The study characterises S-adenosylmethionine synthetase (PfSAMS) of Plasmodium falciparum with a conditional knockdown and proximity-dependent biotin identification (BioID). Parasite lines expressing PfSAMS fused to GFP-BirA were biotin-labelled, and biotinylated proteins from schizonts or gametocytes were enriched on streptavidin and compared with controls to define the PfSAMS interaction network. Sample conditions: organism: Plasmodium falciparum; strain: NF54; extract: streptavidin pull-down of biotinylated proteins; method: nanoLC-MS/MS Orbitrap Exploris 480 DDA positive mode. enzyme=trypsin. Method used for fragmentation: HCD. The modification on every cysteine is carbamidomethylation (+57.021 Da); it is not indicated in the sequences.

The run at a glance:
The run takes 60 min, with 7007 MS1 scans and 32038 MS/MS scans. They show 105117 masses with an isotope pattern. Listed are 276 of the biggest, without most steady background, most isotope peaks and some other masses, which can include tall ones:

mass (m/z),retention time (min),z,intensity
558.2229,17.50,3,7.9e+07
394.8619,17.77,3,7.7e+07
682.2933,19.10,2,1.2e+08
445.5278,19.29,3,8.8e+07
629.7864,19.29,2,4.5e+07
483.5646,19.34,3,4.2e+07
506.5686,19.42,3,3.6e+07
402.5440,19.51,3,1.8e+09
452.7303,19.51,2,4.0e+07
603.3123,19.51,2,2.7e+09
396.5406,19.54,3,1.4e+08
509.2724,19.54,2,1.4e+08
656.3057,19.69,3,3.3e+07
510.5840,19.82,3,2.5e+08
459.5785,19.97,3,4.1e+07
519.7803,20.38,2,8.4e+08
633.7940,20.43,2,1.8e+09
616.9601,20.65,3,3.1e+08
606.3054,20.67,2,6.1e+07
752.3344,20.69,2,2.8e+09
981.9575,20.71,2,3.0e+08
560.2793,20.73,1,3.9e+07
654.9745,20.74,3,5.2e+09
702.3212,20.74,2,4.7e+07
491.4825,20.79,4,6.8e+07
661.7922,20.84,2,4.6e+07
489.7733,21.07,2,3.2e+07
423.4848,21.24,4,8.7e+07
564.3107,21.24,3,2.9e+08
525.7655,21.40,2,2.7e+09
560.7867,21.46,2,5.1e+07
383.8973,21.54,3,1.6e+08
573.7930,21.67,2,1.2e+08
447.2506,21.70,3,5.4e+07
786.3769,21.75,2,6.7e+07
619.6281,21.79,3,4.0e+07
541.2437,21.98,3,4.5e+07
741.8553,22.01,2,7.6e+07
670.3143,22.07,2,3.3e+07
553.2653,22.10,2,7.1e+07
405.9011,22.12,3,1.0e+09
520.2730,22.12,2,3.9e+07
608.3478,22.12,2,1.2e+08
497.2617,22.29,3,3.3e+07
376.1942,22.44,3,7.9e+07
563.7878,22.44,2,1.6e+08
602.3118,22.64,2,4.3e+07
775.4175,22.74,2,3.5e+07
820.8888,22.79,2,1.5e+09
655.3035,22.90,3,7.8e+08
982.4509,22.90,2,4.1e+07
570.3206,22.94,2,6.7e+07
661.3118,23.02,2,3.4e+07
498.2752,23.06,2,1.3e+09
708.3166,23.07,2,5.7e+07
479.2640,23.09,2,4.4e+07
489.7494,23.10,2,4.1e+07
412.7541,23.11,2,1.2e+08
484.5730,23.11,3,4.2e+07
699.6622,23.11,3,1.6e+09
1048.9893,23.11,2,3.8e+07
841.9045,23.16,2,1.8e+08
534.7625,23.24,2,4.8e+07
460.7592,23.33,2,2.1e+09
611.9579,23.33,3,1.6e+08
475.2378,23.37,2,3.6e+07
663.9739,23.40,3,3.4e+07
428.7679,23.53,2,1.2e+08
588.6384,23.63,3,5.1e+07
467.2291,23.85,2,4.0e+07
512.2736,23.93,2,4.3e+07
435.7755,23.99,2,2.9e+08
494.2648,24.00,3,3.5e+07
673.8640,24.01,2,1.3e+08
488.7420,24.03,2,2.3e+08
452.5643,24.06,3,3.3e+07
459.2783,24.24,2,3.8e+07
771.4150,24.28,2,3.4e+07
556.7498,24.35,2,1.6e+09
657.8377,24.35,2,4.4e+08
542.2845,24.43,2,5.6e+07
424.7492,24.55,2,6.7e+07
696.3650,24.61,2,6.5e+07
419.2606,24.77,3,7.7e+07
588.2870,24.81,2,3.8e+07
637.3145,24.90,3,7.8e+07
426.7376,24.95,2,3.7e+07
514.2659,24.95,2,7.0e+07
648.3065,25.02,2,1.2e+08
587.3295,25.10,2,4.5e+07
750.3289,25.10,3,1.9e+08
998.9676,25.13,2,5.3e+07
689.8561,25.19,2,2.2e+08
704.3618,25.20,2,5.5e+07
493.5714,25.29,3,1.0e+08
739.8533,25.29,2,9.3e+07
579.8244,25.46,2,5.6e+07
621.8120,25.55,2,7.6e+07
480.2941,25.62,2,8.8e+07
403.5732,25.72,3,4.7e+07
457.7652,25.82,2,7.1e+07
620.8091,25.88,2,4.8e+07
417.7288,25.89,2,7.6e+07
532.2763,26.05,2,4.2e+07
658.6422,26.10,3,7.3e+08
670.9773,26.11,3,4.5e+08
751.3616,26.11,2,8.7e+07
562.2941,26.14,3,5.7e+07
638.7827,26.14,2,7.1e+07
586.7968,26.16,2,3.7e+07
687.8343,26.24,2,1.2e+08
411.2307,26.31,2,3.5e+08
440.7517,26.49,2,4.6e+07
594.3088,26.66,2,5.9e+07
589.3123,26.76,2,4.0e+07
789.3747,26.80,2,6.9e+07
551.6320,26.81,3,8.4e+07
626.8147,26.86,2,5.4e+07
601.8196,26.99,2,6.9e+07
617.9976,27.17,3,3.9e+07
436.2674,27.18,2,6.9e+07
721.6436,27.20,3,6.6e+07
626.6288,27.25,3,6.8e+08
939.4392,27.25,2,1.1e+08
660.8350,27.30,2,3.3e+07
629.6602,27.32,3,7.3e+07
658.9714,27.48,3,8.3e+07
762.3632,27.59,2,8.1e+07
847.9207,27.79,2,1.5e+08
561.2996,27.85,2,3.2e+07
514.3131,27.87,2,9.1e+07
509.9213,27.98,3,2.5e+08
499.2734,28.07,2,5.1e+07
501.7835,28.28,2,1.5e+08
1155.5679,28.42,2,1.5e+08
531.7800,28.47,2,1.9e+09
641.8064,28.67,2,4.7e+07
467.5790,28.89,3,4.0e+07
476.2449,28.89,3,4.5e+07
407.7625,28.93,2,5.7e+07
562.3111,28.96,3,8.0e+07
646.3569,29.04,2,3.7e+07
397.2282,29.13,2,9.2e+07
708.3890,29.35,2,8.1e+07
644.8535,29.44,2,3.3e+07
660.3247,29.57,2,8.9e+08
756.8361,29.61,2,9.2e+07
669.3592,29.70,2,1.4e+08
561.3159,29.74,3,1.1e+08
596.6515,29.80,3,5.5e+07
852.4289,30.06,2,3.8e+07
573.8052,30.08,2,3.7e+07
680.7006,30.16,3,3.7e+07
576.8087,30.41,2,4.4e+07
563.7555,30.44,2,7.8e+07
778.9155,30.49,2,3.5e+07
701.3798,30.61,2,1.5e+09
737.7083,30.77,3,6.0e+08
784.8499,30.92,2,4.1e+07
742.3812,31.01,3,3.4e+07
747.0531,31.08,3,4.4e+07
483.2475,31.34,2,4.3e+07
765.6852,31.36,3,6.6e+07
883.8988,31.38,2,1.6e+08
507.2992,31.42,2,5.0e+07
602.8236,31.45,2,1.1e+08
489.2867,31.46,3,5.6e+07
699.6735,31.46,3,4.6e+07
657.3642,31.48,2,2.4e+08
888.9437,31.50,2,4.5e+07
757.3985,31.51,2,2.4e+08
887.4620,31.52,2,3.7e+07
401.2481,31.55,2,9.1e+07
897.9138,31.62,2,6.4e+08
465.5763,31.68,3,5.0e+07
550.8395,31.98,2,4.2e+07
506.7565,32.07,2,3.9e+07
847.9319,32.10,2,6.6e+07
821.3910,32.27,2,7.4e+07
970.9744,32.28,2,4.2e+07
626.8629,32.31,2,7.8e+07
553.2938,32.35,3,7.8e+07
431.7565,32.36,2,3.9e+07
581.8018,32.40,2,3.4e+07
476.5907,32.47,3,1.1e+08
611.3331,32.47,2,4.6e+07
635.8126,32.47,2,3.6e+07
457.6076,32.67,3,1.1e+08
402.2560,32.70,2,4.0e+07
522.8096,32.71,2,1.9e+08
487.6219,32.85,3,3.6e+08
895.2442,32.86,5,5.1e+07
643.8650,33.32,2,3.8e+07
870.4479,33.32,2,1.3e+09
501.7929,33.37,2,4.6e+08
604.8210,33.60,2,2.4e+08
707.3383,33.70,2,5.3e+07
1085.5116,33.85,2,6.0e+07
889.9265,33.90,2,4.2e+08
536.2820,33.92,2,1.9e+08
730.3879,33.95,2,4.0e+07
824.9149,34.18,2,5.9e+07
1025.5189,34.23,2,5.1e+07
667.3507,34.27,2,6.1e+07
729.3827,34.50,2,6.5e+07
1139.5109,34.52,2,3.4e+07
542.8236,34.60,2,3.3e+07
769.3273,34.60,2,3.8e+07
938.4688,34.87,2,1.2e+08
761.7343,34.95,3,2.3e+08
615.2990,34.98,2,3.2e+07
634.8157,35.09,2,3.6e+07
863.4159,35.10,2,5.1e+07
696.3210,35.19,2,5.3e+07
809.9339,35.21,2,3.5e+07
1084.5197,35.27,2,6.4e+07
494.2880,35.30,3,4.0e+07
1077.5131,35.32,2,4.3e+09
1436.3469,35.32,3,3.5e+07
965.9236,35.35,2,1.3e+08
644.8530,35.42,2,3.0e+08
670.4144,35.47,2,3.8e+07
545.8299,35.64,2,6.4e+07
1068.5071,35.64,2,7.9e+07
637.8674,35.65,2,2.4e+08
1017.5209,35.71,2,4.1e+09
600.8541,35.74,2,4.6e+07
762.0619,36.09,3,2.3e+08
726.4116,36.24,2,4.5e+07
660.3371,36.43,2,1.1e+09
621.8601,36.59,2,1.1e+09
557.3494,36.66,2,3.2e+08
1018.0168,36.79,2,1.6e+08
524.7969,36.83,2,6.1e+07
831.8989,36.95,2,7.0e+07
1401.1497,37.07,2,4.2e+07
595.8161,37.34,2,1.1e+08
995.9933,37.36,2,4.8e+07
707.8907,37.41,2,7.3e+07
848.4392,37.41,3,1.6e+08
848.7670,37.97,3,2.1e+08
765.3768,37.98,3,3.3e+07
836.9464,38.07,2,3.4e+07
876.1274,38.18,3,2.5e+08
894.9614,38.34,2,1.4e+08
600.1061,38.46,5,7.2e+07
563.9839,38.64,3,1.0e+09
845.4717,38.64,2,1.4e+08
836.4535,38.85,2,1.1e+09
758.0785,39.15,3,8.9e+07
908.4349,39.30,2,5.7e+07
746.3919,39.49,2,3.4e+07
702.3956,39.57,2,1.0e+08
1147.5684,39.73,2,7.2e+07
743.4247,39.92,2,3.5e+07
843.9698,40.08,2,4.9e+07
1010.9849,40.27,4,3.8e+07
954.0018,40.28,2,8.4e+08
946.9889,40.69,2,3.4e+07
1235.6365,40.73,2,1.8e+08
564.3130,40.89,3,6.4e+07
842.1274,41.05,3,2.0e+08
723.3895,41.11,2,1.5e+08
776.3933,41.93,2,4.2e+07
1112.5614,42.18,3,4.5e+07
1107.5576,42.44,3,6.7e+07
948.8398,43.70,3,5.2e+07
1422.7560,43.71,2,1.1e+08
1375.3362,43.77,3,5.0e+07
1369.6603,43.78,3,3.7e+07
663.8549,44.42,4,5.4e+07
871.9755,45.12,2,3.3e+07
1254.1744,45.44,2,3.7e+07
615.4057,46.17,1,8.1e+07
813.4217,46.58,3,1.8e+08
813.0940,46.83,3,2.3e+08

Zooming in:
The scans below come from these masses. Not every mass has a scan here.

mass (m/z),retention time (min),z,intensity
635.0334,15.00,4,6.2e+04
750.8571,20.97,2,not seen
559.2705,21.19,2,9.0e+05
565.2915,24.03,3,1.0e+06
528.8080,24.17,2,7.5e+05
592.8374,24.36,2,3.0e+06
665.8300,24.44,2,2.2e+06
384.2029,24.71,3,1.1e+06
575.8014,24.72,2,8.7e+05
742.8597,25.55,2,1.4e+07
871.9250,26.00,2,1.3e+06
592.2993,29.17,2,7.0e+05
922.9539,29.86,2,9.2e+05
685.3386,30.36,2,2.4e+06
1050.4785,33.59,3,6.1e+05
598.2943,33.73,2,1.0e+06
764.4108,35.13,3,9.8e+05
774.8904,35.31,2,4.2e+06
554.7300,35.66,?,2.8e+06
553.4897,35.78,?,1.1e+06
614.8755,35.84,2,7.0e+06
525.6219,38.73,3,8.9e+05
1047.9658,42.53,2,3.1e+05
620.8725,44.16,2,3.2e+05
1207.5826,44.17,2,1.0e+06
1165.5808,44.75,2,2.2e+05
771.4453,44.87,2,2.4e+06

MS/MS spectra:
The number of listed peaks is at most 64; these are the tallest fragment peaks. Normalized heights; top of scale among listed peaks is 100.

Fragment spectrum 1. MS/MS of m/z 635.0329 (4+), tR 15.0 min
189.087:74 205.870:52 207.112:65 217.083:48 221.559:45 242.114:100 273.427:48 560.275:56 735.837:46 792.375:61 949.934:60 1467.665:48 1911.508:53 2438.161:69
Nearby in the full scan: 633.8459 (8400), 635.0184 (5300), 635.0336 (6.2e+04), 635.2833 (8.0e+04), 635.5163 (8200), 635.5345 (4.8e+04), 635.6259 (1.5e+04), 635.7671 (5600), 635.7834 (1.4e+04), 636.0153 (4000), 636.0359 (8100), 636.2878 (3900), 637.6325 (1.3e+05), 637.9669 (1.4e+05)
Peak annotations: 207.112 y5³⁺; 949.934 y16²⁺; 189.087 b2 +ST; 242.114 b3-H2O
Candidate: STAYSENSDISNNKEDYNSDRK, 0.60

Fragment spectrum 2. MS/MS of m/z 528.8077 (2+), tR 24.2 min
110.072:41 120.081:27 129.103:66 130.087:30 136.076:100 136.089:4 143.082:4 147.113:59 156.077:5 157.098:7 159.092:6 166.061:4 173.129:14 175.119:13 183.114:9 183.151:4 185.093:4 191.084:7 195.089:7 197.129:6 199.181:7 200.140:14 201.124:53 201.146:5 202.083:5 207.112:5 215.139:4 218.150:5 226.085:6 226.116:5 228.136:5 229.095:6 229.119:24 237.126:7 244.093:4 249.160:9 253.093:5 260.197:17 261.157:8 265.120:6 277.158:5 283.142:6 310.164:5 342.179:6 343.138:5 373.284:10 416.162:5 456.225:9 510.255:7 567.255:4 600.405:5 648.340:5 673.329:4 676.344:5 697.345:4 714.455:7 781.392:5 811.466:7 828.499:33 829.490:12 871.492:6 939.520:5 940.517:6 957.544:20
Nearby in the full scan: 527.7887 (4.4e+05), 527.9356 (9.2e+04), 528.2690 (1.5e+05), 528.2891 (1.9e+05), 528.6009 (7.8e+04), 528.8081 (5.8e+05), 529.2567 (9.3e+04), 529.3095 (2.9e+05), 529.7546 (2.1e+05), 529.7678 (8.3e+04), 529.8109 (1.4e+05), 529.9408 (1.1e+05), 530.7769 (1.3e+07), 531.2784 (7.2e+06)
Peak annotations: 147.113 y1 +K; 260.197 y2 +L; 373.284 y3 +L; 600.405 y5 +NL; 714.455 y6 +N; 828.499 y7 +N; 957.544 y8 +E; 229.119 b2 +VE; 129.103 y1-H2O; 130.087 y1-NH3; 811.466 y7-NH3; 939.520 y8-H2O; 940.517 y8-NH3; 201.124 a2; 342.179 internal NNL; 343.138 internal NNN; 456.225 internal NNNL
Candidate: VENNNLLLK, 0.99

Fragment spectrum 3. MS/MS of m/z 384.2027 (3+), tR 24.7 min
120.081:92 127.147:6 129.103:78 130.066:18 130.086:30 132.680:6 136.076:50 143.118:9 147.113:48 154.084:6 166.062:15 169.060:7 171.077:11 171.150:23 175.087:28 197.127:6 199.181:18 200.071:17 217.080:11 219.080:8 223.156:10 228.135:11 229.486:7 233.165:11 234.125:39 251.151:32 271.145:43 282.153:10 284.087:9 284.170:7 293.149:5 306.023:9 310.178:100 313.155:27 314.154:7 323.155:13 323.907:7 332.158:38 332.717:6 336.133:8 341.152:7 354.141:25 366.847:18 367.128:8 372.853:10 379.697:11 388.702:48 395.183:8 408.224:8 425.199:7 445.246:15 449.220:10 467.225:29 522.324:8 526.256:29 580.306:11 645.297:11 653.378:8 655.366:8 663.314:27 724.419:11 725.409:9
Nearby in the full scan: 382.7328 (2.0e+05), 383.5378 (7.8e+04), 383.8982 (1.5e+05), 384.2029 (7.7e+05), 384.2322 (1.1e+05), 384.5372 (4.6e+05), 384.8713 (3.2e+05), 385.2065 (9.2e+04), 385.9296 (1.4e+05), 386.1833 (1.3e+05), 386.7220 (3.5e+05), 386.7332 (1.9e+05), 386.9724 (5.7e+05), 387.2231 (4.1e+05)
Peak annotations: 147.113 y1 +K; 310.178 y2 +Y; 425.199 y3 +D; 526.256 y4 +T; 663.314 y5 +H; 332.158 y5²⁺; 388.702 y6²⁺ +I; 445.246 y7²⁺ +L; 129.103 y1-H2O; 130.086 y1-NH3; 293.149 y2-NH3; 645.297 y5-H2O; 323.155 y5-H2O²⁺; 379.697 y6-H2O²⁺; 234.125 a2; 223.156 internal IH-CO; 251.151 internal IH; 336.133 internal HTD-H2O; 354.141 internal HTD; 467.225 internal IHTD; 120.081 imm. F; 136.076 imm. Y
Candidate: NFLIHTDYK, 0.99

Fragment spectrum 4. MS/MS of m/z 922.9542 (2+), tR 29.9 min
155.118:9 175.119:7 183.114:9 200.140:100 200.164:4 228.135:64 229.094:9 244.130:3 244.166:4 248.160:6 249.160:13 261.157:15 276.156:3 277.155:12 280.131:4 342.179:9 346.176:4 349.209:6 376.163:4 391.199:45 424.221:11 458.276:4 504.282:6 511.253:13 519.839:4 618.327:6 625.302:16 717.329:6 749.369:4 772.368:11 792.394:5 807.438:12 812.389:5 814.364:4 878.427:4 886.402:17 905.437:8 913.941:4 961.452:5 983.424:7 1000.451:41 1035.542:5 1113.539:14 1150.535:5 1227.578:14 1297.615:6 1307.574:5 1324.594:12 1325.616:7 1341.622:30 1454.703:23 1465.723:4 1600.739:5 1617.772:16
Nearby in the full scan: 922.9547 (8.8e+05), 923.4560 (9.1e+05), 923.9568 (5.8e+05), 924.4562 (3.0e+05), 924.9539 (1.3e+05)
Peak annotations: 261.157 y2 +NK; 424.221 y3 +Y; 511.253 y4 +S; 625.302 y5 +N; 772.368 y6 +F; 886.402 y7 +N; 1000.451 y8 +N; 1113.539 y9 +I; 1227.578 y10 +N; 1341.622 y11 +N; 1454.703 y12 +L; 1617.772 y13 +Y; 228.135 b2 +NI; 391.199 b3 +Y; 504.282 b4 +L; 618.327 b5 +N; 244.130 y2-NH3; 983.424 y8-NH3; 1324.594 y11-NH3; 1600.739 y13-NH3; 200.140 a2; 913.941 parent-H2O²⁺; 229.094 internal NN; 249.160 internal IY-CO; 277.155 internal IY; 342.179 internal LNN; 376.163 internal NNF
Candidate: NIYLNNINNFNSYNK, 0.99

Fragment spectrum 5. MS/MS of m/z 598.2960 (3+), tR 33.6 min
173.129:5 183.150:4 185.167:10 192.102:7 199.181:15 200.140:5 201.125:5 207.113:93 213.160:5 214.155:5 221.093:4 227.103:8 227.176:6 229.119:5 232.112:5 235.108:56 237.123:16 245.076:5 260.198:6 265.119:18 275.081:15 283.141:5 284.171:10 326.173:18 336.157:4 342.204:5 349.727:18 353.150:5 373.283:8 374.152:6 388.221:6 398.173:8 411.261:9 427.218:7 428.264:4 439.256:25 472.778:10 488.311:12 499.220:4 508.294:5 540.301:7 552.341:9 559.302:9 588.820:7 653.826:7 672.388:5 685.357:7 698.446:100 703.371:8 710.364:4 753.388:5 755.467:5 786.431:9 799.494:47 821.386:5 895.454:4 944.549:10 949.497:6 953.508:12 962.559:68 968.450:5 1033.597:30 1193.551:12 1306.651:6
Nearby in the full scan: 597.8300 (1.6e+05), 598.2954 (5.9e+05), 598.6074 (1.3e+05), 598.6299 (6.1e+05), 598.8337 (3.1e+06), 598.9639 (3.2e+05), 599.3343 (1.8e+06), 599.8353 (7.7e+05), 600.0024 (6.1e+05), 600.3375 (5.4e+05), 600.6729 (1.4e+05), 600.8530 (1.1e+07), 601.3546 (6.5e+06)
Peak annotations: 284.171 y2 +HK; 559.302 y4 +FQ; 672.388 y5 +L; 786.431 y6 +N; 949.497 y7 +Y; 1193.551 y9 +DE; 1306.651 y10 +L; 653.826 y10²⁺; 710.364 y11²⁺ +I; 275.081 b2 +NC; 374.152 b3 +V
Candidate: NCVILDEYNLFQHK, 0.90

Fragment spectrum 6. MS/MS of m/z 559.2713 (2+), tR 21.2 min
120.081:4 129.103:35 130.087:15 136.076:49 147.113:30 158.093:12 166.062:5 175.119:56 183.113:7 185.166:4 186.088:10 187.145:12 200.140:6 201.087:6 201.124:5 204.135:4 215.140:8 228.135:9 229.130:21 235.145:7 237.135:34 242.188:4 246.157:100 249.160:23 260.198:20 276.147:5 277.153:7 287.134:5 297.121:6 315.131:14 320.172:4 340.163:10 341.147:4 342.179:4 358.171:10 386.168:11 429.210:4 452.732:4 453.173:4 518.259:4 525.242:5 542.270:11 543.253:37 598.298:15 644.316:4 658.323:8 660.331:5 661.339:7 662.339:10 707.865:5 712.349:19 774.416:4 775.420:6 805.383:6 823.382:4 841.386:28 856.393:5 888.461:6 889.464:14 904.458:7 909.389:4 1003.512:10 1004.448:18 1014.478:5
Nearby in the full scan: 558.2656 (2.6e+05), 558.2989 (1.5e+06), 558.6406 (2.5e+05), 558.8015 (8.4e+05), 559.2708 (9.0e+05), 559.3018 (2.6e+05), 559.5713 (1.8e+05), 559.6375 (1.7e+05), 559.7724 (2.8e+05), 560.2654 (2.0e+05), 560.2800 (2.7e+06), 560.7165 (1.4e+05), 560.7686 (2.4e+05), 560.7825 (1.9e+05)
Peak annotations: 175.119 y1 +R; 598.298 y4 +PYY; 712.349 y5 +N; 841.386 y6 +E; 1004.448 y7 +Y; 277.153 b2 +IY; 158.093 y1-NH3; 320.172 y2-H2O; 823.382 y6-H2O; 249.160 a2; 341.147 internal ENP; 136.076 imm. Y
Candidate: IYENPYYR, 0.99

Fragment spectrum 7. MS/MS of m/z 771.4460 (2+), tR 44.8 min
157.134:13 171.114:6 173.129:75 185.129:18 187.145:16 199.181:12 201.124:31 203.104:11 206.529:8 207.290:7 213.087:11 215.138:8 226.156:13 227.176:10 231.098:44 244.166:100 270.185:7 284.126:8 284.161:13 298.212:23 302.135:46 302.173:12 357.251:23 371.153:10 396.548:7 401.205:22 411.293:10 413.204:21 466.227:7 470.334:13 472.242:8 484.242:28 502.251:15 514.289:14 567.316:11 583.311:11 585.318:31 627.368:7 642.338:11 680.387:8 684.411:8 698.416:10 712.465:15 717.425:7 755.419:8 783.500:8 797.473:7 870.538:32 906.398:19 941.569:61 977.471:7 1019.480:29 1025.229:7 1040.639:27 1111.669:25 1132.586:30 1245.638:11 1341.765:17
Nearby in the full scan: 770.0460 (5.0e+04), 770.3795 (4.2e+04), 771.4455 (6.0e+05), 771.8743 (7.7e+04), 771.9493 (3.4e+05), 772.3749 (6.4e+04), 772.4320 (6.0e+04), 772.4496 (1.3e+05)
Peak annotations: 244.166 y2 +PK; 357.251 y3 +I; 470.334 y4 +I; 712.465 y6 +LE; 783.500 y7 +A; 870.538 y8 +S; 941.569 y9 +A; 1040.639 y10 +V; 1111.669 y11 +A; 1341.765 y13 +TE; 201.124 b2 +SI; 302.173 b3 +T; 502.251 b5 +EA; 226.156 y2-H2O; 284.161 b3-H2O; 413.204 b4-H2O; 484.242 b5-H2O; 583.311 b6-H2O; 173.129 a2; 157.134 internal AL-CO; 171.114 internal AV; 185.129 internal AL; 187.145 internal IT-CO; 199.181 internal II-CO; 203.104 internal TE-CO; 213.087 internal TE-H2O; 215.138 internal IT; 227.176 internal II; 231.098 internal TE; 284.126 internal TEA-H2O; 302.135 internal TEA; 401.205 internal TEAV
Candidate: SITEAVASALEIIPK, 0.99

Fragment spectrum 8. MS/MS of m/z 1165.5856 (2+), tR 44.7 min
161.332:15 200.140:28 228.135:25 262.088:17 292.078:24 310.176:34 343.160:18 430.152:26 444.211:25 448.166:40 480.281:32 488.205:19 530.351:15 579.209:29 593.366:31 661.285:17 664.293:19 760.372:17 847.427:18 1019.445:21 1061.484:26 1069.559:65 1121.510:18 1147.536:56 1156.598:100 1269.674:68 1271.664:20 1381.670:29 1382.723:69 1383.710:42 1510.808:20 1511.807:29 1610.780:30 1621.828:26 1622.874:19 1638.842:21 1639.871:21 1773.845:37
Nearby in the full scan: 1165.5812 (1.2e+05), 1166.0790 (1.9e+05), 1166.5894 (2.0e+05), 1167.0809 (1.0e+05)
Peak annotations: 310.176 y2 +YK; 480.281 y4 +GI; 593.366 y5 +L; 1069.559 y9; 1156.598 y10 +S; 1269.674 y11 +I; 1510.808 y13 +QI; 448.166 b3 +WTC; 579.209 b4 +M; 1061.484 b8; 430.152 b3-H2O; 262.088 internal TC; 292.078 internal CM; 1511.807 y13+i
Candidate: WTCMIQQIISPESYLGIYK, 0.99

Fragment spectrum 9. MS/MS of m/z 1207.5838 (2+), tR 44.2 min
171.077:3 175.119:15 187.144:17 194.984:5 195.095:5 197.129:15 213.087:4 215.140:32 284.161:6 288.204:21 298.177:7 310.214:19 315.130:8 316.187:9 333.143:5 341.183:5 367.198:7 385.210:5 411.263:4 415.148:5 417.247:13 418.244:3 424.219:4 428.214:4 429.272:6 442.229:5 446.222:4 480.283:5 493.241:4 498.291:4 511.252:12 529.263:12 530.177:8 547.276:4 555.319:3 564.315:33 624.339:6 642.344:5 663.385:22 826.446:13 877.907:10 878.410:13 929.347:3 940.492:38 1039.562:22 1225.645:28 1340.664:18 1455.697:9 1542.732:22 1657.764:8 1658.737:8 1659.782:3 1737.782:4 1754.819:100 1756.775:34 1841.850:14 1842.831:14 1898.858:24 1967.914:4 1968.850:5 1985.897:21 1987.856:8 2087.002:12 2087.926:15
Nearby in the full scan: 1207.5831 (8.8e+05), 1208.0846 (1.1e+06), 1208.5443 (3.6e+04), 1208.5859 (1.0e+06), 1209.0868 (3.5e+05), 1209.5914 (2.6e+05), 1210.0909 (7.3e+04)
Peak annotations: 175.119 y1 +R; 288.204 y2 +L; 417.247 y3 +E; 564.315 y4 +F; 663.385 y5 +V; 826.446 y6 +Y; 940.492 y7 +N; 1039.562 y8 +V; 1225.645 y9 +W; 1340.664 y10 +D; 1455.697 y11 +D; 1542.732 y12 +S; 1657.764 y13 +D; 1754.819 y14 +P; 877.907 y14²⁺; 1841.850 y15 +S; 1898.858 y16 +G; 1985.897 y17 +S; 215.140 b2 +IT; 429.272 b4 +IT; 1737.782 y14-NH3; 197.129 b2-H2O; 310.214 b3-H2O; 411.263 b4-H2O; 498.291 b5-H2O; 555.319 b6-H2O; 642.344 b7-H2O; 187.144 a2; 213.087 internal PD; 298.177 internal TIT-H2O; 316.187 internal TIT; 333.143 internal TSGS; 415.148 internal PDSD; 530.177 internal PDSDD; 878.410 y14²⁺+i
Candidate: ITITSGSPDSDDWVNYVFELR, 0.99

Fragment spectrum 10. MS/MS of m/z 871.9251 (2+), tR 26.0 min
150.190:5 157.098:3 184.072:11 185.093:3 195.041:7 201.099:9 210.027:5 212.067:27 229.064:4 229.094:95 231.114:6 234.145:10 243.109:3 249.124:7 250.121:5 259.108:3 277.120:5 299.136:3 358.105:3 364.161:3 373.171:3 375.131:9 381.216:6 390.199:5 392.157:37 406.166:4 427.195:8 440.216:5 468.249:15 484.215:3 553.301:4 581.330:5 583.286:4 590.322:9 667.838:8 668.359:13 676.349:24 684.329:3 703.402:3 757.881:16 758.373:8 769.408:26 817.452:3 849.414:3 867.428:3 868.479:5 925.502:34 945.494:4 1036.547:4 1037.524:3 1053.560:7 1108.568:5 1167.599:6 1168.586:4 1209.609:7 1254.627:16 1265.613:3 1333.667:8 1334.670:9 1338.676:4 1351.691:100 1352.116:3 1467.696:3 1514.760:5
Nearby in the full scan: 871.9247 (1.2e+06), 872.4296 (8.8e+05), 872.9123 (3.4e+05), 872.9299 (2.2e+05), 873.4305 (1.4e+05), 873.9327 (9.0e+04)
Peak annotations: 234.145 y2 +SK; 381.216 y3 +F; 468.249 y4 +S; 581.330 y5 +L; 668.359 y6 +S; 769.408 y7 +T; 868.479 y8 +V; 925.502 y9 +G; 1053.560 y10 +Q; 1167.599 y11 +N; 1254.627 y12 +S; 1351.691 y13 +P; 676.349 y13²⁺; 1514.760 y14 +Y; 757.881 y14²⁺; 229.094 b2 +NN; 392.157 b3 +Y; 1333.667 y13-H2O; 1334.670 y13-NH3; 667.838 y13-NH3²⁺; 212.067 b2-NH3; 375.131 b3-NH3; 201.099 a2; 364.161 a3; 157.098 internal GV; 185.093 internal PS; 243.109 internal NQ; 299.136 internal PSN; 427.195 internal PSNQ; 484.215 internal PSNQG; 583.286 internal PSNQGV
Candidate: NNYPSNQGVTSLSFSK, 0.99

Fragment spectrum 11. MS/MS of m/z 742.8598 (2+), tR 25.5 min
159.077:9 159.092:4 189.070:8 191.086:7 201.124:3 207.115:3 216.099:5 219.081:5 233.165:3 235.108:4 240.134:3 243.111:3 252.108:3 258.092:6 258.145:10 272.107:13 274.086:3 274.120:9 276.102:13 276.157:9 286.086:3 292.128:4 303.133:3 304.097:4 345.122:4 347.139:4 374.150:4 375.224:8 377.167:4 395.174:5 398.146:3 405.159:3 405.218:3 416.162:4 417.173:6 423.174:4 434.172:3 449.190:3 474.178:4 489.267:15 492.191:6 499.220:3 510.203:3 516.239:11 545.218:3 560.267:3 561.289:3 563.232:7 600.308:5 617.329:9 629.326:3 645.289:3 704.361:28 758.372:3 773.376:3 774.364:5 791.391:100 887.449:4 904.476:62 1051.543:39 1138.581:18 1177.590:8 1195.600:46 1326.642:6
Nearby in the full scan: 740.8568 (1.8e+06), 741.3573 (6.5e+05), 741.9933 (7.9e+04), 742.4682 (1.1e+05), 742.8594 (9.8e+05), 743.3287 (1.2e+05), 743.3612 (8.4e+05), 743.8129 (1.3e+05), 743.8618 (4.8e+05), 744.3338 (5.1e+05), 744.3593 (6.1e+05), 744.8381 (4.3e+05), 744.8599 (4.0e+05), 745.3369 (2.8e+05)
Peak annotations: 276.157 y2 +EK; 375.224 y3 +V; 489.267 y4 +N; 617.329 y5 +Q; 704.361 y6 +S; 791.391 y7 +S; 904.476 y8 +I; 1051.543 y9 +F; 1138.581 y10 +S; 1195.600 y11 +G; 1326.642 y12 +M; 159.077 b2 +AS; 347.139 b4 +MG; 434.172 b5 +S; 258.145 y2-H2O; 600.308 y5-NH3; 773.376 y7-H2O; 774.364 y7-NH3; 887.449 y8-NH3; 1177.590 y11-H2O; 272.107 b3-H2O; 416.162 b5-H2O; 563.232 b6-H2O; 189.070 internal MG; 191.086 internal SM-CO; 201.124 internal IS; 207.115 internal SF-CO; 216.099 internal SQ; 219.081 internal SM; 235.108 internal SF; 243.111 internal QN; 258.092 internal SMG-H2O; 274.120 internal GSF-H2O; 276.102 internal SMG; 292.128 internal GSF; 303.133 internal SSQ; 405.218 internal GSFI; 417.173 internal SSQN; 423.174 internal MGSF
Candidate: ASMGSFISSQNVEK, 0.99

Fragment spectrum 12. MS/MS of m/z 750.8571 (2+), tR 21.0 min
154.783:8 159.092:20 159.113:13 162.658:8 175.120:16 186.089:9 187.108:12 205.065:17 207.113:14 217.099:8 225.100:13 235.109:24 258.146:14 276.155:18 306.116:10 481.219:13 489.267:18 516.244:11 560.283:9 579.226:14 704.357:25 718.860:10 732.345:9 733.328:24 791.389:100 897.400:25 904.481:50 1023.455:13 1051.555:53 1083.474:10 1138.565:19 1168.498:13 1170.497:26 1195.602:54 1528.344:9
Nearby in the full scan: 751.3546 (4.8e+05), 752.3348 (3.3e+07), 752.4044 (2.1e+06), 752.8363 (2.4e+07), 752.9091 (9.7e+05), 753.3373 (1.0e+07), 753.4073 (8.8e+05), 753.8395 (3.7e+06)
Against scan 11, the neutral mass is about 15.99 Da heavier. Recurring here: that scan's y2, y4, y6, y7, y8, y9, y10 and y11.
Peak annotations: 276.155 y2 +EK; 489.267 y4 +NV; 704.357 y6 +SQ; 791.389 y7 +S; 904.481 y8 +I; 1051.555 y9 +F; 1138.565 y10 +S; 1195.602 y11 +G; 306.116 b3 +ASM[+15.9949]; 258.146 y2-H2O; 579.226 b6-H2O; 718.860 parent-CH4SO²⁺; 205.065 internal M[+15.9949]G; 207.113 internal SF-CO; 217.099 internal SF-H2O; 235.109 internal SF
Candidate: ASM[+15.9949]GSFISSQNVEK, 0.99

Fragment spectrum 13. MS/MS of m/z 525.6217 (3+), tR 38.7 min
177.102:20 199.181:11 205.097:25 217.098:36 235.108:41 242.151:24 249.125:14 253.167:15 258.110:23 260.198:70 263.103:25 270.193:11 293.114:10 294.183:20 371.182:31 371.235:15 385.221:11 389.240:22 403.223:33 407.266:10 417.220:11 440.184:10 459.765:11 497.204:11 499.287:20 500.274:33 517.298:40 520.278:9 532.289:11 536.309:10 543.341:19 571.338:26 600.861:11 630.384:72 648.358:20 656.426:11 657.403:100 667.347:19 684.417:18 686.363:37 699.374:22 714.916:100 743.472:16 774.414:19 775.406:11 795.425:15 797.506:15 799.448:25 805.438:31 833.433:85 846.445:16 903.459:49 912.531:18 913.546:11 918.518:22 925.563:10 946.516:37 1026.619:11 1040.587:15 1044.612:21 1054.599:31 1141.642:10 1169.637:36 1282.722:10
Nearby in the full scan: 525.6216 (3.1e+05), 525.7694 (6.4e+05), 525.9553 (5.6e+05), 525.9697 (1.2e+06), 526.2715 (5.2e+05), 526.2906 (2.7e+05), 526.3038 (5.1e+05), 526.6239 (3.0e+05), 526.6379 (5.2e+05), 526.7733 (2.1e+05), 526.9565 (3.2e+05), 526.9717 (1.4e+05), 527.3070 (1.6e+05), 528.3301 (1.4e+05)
Peak annotations: 260.198 y2 +LK; 389.240 y3 +E; 517.298 y4 +Q; 630.384 y5 +L; 371.235 y3-H2O; 499.287 y4-H2O; 500.274 y4-NH3; 686.363 y11-H2O²⁺
Candidate: ALPVQFCQLQELK picked at isotope +1, 0.85

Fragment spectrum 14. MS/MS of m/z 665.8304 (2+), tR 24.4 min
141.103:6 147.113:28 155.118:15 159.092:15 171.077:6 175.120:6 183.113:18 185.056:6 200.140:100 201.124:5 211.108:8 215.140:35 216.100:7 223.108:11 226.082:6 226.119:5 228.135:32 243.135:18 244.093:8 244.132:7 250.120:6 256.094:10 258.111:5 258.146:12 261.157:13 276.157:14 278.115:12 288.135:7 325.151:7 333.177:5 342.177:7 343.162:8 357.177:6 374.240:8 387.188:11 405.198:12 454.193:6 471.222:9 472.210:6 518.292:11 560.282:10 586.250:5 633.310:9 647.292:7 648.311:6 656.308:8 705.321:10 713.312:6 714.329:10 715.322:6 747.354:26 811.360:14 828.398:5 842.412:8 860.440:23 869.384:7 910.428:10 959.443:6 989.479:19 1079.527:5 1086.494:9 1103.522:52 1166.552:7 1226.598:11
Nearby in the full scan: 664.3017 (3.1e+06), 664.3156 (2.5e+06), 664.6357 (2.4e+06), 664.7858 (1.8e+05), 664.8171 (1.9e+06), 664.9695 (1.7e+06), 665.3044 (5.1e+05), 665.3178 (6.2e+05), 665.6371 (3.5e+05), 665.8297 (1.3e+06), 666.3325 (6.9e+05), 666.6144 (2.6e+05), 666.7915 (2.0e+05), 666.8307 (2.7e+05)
Peak annotations: 147.113 y1 +K; 276.157 y2 +E; 405.198 y3 +E; 633.310 y5 +DI; 747.354 y6 +N; 860.440 y7 +L; 989.479 y8 +E; 1103.522 y9 +N; 228.135 b2 +NL; 342.177 b3 +N; 471.222 b4 +E; 258.146 y2-H2O; 387.188 y3-H2O; 1086.494 y9-NH3; 211.108 b2-NH3; 325.151 b3-NH3; 454.193 b4-NH3; 200.140 a2; 215.140 internal EL-CO; 216.100 internal NE-CO; 226.082 internal NE-H2O; 243.135 internal EL; 244.093 internal NE; 343.162 internal LND; 357.177 internal LNE
Candidate: NLNELNDIEEK, 0.99

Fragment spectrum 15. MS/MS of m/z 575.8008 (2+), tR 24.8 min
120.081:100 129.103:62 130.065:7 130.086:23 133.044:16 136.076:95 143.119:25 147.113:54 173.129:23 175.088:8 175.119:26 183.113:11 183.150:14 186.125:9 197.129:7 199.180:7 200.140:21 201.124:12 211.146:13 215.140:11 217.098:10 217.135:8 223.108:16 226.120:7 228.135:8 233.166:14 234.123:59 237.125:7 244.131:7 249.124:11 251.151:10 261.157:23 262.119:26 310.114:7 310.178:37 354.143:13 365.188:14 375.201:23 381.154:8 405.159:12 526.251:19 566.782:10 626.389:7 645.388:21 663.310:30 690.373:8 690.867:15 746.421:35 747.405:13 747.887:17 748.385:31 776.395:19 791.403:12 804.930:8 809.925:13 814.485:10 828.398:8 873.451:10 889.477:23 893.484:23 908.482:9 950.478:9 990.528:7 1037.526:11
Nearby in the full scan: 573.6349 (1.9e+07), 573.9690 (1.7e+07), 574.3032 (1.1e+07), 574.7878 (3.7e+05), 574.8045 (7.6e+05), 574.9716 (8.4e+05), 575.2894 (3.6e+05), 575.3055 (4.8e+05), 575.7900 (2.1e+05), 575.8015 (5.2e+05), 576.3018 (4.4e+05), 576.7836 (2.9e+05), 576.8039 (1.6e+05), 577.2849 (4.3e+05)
Same neutral mass as scan 3, in a different charge state and at about the same time. The peaks in common include scan 3's y1, y2, y4 and y5.
Peak annotations: 147.113 y1 +K; 310.178 y2 +Y; 526.251 y4 +TD; 663.310 y5 +H; 776.395 y6 +I; 889.477 y7 +L; 262.119 b2 +NF; 375.201 b3 +L; 129.103 y1-H2O; 130.086 y1-NH3; 234.123 a2; 251.151 internal IH; 354.143 internal HTD; 120.081 imm. F; 136.076 imm. Y
Candidate: NFLIHTDYK, 0.99

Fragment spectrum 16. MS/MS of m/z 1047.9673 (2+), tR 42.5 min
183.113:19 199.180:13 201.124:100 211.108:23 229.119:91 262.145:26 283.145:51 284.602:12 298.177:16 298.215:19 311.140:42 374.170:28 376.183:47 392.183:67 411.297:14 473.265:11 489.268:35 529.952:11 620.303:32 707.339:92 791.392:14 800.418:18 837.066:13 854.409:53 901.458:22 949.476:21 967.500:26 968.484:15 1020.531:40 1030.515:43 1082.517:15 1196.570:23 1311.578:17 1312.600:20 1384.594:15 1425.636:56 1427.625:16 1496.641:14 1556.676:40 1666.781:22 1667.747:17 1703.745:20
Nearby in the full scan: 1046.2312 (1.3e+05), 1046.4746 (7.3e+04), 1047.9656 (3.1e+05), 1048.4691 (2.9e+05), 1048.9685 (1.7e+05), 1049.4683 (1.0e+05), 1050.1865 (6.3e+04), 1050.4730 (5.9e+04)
Peak annotations: 376.183 y3 +NDK; 489.268 y4 +L; 620.303 y5 +M; 707.339 y6 +S; 854.409 y7 +F; 967.500 y8 +L; 1082.517 y9 +D; 1196.570 y10 +N; 1425.636 y12 +ND; 1556.676 y13 +M; 1703.745 y14 +F; 229.119 b2 +EV; 392.183 b3 +Y; 949.476 y8-H2O; 211.108 b2-H2O; 374.170 b3-H2O; 201.124 a2; 283.145 internal YF-CO; 311.140 internal YF
Candidate: EVYFMNDNDLFSMLNDK, 0.99

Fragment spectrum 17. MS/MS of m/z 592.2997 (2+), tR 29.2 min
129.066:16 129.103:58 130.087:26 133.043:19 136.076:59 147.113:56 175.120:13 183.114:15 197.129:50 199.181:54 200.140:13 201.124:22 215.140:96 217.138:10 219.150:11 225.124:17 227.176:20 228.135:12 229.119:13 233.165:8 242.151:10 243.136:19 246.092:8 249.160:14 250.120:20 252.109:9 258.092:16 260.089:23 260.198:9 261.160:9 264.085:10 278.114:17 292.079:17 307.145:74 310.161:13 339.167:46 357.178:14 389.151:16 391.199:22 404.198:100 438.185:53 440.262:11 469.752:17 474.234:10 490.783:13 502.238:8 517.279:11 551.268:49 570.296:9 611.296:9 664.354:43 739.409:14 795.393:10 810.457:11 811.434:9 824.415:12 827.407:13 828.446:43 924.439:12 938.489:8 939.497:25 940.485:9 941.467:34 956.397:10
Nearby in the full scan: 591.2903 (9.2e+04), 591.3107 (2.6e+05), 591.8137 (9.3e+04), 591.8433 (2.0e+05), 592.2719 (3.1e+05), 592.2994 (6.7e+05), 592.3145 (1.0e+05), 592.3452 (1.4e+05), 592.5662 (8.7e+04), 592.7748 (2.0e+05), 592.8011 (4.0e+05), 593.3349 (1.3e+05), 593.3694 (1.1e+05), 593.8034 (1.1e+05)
Peak annotations: 147.113 y1 +K; 307.145 y2 +C; 438.185 y3 +M; 551.268 y4 +I; 664.354 y5 +I; 941.467 y7 +NY; 243.136 b2 +EI; 357.178 b3 +N; 129.103 y1-H2O; 130.087 y1-NH3; 924.439 y7-NH3; 225.124 b2-H2O; 339.167 b3-H2O; 502.238 b4-H2O; 215.140 a2; 199.181 internal II-CO; 200.140 internal IN-CO; 227.176 internal II; 228.135 internal IN; 250.120 internal NY-CO; 264.085 internal MC-CO; 278.114 internal NY; 292.079 internal MC; 391.199 internal INY; 133.043 imm. C(cam); 136.076 imm. Y
Candidate: EINYIIMCK, 0.99

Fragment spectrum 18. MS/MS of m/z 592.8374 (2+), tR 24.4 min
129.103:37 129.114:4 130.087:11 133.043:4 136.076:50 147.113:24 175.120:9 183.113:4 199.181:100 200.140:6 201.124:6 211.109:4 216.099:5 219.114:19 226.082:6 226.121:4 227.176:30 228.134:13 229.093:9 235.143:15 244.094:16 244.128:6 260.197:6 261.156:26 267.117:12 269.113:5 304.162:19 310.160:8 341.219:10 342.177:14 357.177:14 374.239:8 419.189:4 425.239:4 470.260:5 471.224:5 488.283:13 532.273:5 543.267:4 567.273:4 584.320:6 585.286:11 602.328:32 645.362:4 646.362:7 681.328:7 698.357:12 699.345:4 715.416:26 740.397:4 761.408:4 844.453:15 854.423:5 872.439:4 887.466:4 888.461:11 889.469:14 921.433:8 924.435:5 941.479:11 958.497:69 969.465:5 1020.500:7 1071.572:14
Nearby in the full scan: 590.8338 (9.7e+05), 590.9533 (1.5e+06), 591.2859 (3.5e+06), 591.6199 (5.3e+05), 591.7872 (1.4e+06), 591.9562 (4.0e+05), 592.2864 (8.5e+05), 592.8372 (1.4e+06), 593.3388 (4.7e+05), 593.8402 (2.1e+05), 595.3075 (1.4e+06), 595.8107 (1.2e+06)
Peak annotations: 147.113 y1 +K; 261.156 y2 +N; 374.239 y3 +I; 488.283 y4 +N; 602.328 y5 +N; 715.416 y6 +I; 844.453 y7 +E; 958.497 y8 +N; 1071.572 y9 +L; 227.176 b2 +LL; 341.219 b3 +N; 470.260 b4 +E; 129.103 y1-H2O; 130.087 y1-NH3; 244.128 y2-NH3; 941.479 y8-NH3; 199.181 a2; 584.320 parent-NH3²⁺; 200.140 internal LN-CO; 216.099 internal NE-CO; 226.082 internal NE-H2O; 228.134 internal LN; 229.093 internal NN; 244.094 internal NE; 342.177 internal INN; 357.177 internal LNE
Candidate: LLNEINNINK, 0.99

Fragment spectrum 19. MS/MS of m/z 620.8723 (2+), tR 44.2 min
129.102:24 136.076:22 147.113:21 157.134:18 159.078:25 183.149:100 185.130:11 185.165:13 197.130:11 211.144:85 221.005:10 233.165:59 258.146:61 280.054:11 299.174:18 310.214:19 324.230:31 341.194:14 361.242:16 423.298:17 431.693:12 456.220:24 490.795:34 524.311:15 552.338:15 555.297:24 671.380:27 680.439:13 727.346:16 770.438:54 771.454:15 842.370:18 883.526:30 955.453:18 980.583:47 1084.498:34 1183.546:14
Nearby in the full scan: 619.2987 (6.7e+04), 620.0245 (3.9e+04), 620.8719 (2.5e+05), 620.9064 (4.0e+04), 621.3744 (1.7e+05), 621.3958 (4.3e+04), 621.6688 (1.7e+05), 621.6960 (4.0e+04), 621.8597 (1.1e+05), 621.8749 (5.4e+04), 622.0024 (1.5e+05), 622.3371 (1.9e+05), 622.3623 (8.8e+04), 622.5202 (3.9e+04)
Peak annotations: 147.113 y1 +K; 361.242 y3 +TL; 524.311 y4 +Y; 671.380 y5 +F; 770.438 y6 +V; 883.526 y7 +L; 980.583 y8 +P; 490.795 y8²⁺; 129.102 y1-H2O; 233.165 a2; 310.214 internal PLV; 324.230 internal IPL; 423.298 internal IPLV; 136.076 imm. Y
Candidate: FIPLVFYTLK, 0.99

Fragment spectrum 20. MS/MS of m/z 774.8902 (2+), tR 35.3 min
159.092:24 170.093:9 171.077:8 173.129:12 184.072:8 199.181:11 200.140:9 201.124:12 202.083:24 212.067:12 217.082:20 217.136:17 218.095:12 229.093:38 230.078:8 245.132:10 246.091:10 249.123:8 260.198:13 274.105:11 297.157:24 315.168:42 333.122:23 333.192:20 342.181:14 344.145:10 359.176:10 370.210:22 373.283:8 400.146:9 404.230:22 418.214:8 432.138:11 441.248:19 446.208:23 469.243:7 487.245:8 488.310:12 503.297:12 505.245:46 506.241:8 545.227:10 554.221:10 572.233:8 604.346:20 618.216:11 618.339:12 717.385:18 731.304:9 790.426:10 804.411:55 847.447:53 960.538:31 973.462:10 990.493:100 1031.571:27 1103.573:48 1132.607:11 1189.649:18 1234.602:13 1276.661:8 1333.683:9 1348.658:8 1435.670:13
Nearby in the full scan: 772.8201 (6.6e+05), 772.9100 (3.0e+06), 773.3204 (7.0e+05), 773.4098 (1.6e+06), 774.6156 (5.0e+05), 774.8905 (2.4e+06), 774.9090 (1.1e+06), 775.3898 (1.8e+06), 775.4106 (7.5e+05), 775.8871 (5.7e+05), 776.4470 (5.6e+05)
Peak annotations: 260.198 y2 +LK; 373.283 y3 +I; 488.310 y4 +D; 717.385 y6 +ND; 804.411 y7 +S; 990.493 y8 +W; 1103.573 y9 +L; 1234.602 y10 +M; 1348.658 y11 +N; 201.124 b2 +IS; 315.168 b3 +N; 446.208 b4 +M; 973.462 y8-NH3; 297.157 b3-H2O; 173.129 a2; 418.214 a4; 333.122 internal SNM; 344.145 internal DDI; 359.176 internal NML; 432.138 internal SNDD; 159.092 imm. W
Candidate: ISNMLWSNDDILK, 0.99

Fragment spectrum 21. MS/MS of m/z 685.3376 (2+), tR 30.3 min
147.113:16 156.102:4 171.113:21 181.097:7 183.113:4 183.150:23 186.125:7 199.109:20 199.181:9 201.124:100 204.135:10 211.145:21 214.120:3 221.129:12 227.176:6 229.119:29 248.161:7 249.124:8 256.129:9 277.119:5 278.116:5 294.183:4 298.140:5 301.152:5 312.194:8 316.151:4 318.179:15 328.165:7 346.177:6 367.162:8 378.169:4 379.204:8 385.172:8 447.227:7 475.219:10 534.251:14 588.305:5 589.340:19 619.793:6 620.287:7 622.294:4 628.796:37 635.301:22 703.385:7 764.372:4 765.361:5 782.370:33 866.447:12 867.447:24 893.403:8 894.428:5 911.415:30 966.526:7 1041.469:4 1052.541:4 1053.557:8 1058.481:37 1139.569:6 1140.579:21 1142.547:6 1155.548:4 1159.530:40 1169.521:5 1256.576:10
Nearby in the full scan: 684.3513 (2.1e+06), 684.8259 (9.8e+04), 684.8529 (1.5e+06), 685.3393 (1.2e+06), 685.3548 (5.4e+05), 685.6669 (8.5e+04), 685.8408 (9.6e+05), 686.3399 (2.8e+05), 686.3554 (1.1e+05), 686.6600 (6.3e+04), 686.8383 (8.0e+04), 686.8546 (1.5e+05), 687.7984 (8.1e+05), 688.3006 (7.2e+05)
Peak annotations: 147.113 y1 +K; 204.135 y2 +G; 318.179 y3 +N; 534.251 y5 +SE; 635.301 y6 +T; 782.370 y7 +F; 911.415 y8 +E; 1058.481 y9 +F; 1159.530 y10 +T; 1256.576 y11 +P; 628.796 y11²⁺; 211.145 b2 +LP; 312.194 b3 +T; 588.305 b5 +FE; 186.125 y2-H2O; 301.152 y3-NH3; 893.403 y8-H2O; 619.793 y11-H2O²⁺; 620.287 y11-NH3²⁺; 294.183 b3-H2O; 183.150 a2; 171.113 internal PT-CO; 181.097 internal PT-H2O; 199.109 internal PT; 221.129 internal TF-CO; 249.124 internal TF; 277.119 internal FE; 328.165 internal PTF-H2O; 346.177 internal PTF; 378.169 internal TFE; 475.219 internal PTFE
Candidate: LPTFEFTSENGK, 0.99
Likely interfering peptide: DISSVYNPIMTK/2 at m/z 684.35, with 229.119 b2; 248.161 y2; 316.151 b3; 379.204 y3; 589.340 y5; 703.385 y6; 866.447 y7; 1052.541 y9

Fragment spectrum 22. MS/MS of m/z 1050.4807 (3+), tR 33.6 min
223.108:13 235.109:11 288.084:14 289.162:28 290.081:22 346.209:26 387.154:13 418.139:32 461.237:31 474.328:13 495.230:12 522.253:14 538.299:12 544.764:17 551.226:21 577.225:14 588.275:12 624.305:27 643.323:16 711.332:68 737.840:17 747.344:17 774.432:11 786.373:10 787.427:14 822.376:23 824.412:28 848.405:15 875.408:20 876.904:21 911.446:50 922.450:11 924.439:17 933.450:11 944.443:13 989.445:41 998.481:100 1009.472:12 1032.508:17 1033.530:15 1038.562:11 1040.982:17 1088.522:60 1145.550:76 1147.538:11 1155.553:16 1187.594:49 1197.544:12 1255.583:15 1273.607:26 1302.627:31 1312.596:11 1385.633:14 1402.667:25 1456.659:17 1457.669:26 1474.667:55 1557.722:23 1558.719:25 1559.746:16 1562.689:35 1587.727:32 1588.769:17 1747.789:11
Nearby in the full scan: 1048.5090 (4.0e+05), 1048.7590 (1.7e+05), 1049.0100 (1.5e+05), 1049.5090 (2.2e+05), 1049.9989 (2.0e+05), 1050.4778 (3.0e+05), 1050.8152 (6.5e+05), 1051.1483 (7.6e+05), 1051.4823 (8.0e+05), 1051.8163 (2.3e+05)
Peak annotations: 346.209 y3 +AQK; 461.237 y4 +D; 624.305 y5 +Y; 711.332 y6 +S; 824.412 y7 +L; 911.446 y8 +S; 998.481 y9 +S; 1145.550 y10 +F; 1273.607 y11 +Q; 1402.667 y12 +E; 1562.689 y13 +C; 551.226 b4; 747.344 b6 +PV; 875.408 b7 +Q; 989.445 b8 +N; 495.230 b8²⁺; 1088.522 b9 +V; 544.764 b9²⁺; 1187.594 b10 +V; 1302.627 b11 +D; 1474.667 b13 +GD; 737.840 b13²⁺; 1587.727 b14 +L; 1747.789 b15 +C; 1255.583 y11-H2O; 1385.633 y12-NH3; 1456.659 b13-H2O; 223.108 a2; 1559.746 a14; 235.109 internal FS; 288.084 internal DGD; 290.081 internal CE; 387.154 internal VDGD; 418.139 internal CEQ; 538.299 internal PVQNV; 1457.669 b13-H2O+i
Candidate: SYYHPVQNVVDGDLCEQFSSLSYDAQK, 0.99

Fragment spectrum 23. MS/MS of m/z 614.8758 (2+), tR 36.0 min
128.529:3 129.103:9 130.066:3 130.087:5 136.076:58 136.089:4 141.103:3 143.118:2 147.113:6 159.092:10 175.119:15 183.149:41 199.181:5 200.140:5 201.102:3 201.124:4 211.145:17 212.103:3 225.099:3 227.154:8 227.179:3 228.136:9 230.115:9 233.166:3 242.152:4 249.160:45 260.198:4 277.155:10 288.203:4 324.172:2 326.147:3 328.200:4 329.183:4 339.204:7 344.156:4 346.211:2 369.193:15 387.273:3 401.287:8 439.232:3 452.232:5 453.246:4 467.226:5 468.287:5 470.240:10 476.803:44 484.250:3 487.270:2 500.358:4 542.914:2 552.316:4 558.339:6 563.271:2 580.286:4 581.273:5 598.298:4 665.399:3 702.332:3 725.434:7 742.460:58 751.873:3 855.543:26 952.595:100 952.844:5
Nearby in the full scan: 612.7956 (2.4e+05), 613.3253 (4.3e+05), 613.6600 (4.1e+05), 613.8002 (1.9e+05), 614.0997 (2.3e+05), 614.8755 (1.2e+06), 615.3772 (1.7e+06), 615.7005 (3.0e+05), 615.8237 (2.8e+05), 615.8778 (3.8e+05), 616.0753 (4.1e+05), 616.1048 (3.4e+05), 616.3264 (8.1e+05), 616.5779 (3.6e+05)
Peak annotations: 175.119 y1 +R; 288.203 y2 +I; 401.287 y3 +L; 500.358 y4 +V; 742.460 y6 +QN; 855.543 y7 +L; 952.595 y8 +P; 476.803 y8²⁺; 558.339 y9²⁺ +Y; 277.155 b2 +IY; 725.434 y6-NH3; 468.287 y8-NH3²⁺; 249.160 a2; 346.211 a3; 183.149 internal PL-CO; 211.145 internal PL; 242.152 internal LQ; 339.204 internal PLQ; 453.246 internal PLQN; 552.316 internal PLQNV; 665.399 internal PLQNVL; 136.076 imm. Y
Candidate: IYPLQNVLIR, 0.99

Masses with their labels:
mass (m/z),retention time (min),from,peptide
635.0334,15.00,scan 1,STAYSENSDISNNKEDYNSDRK (uncertain)
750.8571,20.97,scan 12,ASM[+15.9949]GSFISSQNVEK
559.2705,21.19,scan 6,IYENPYYR
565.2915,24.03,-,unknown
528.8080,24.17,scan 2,VENNNLLLK
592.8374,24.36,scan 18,LLNEINNINK
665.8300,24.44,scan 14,NLNELNDIEEK
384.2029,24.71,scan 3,NFLIHTDYK
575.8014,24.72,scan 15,NFLIHTDYK
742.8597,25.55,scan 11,ASMGSFISSQNVEK
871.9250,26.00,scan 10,NNYPSNQGVTSLSFSK
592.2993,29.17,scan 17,EINYIIMCK
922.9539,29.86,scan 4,NIYLNNINNFNSYNK
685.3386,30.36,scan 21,LPTFEFTSENGK
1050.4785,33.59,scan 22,SYYHPVQNVVDGDLCEQFSSLSYDAQK
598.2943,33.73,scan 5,NCVILDEYNLFQHK
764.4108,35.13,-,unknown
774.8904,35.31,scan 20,ISNMLWSNDDILK
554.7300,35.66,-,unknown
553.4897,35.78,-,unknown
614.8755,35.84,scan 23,IYPLQNVLIR
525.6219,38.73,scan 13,ALPVQFCQLQELK picked at isotope +1
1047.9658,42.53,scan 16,EVYFMNDNDLFSMLNDK
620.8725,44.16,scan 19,FIPLVFYTLK
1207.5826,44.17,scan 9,ITITSGSPDSDDWVNYVFELR
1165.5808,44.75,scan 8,WTCMIQQIISPESYLGIYK
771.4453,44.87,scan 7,SITEAVASALEIIPK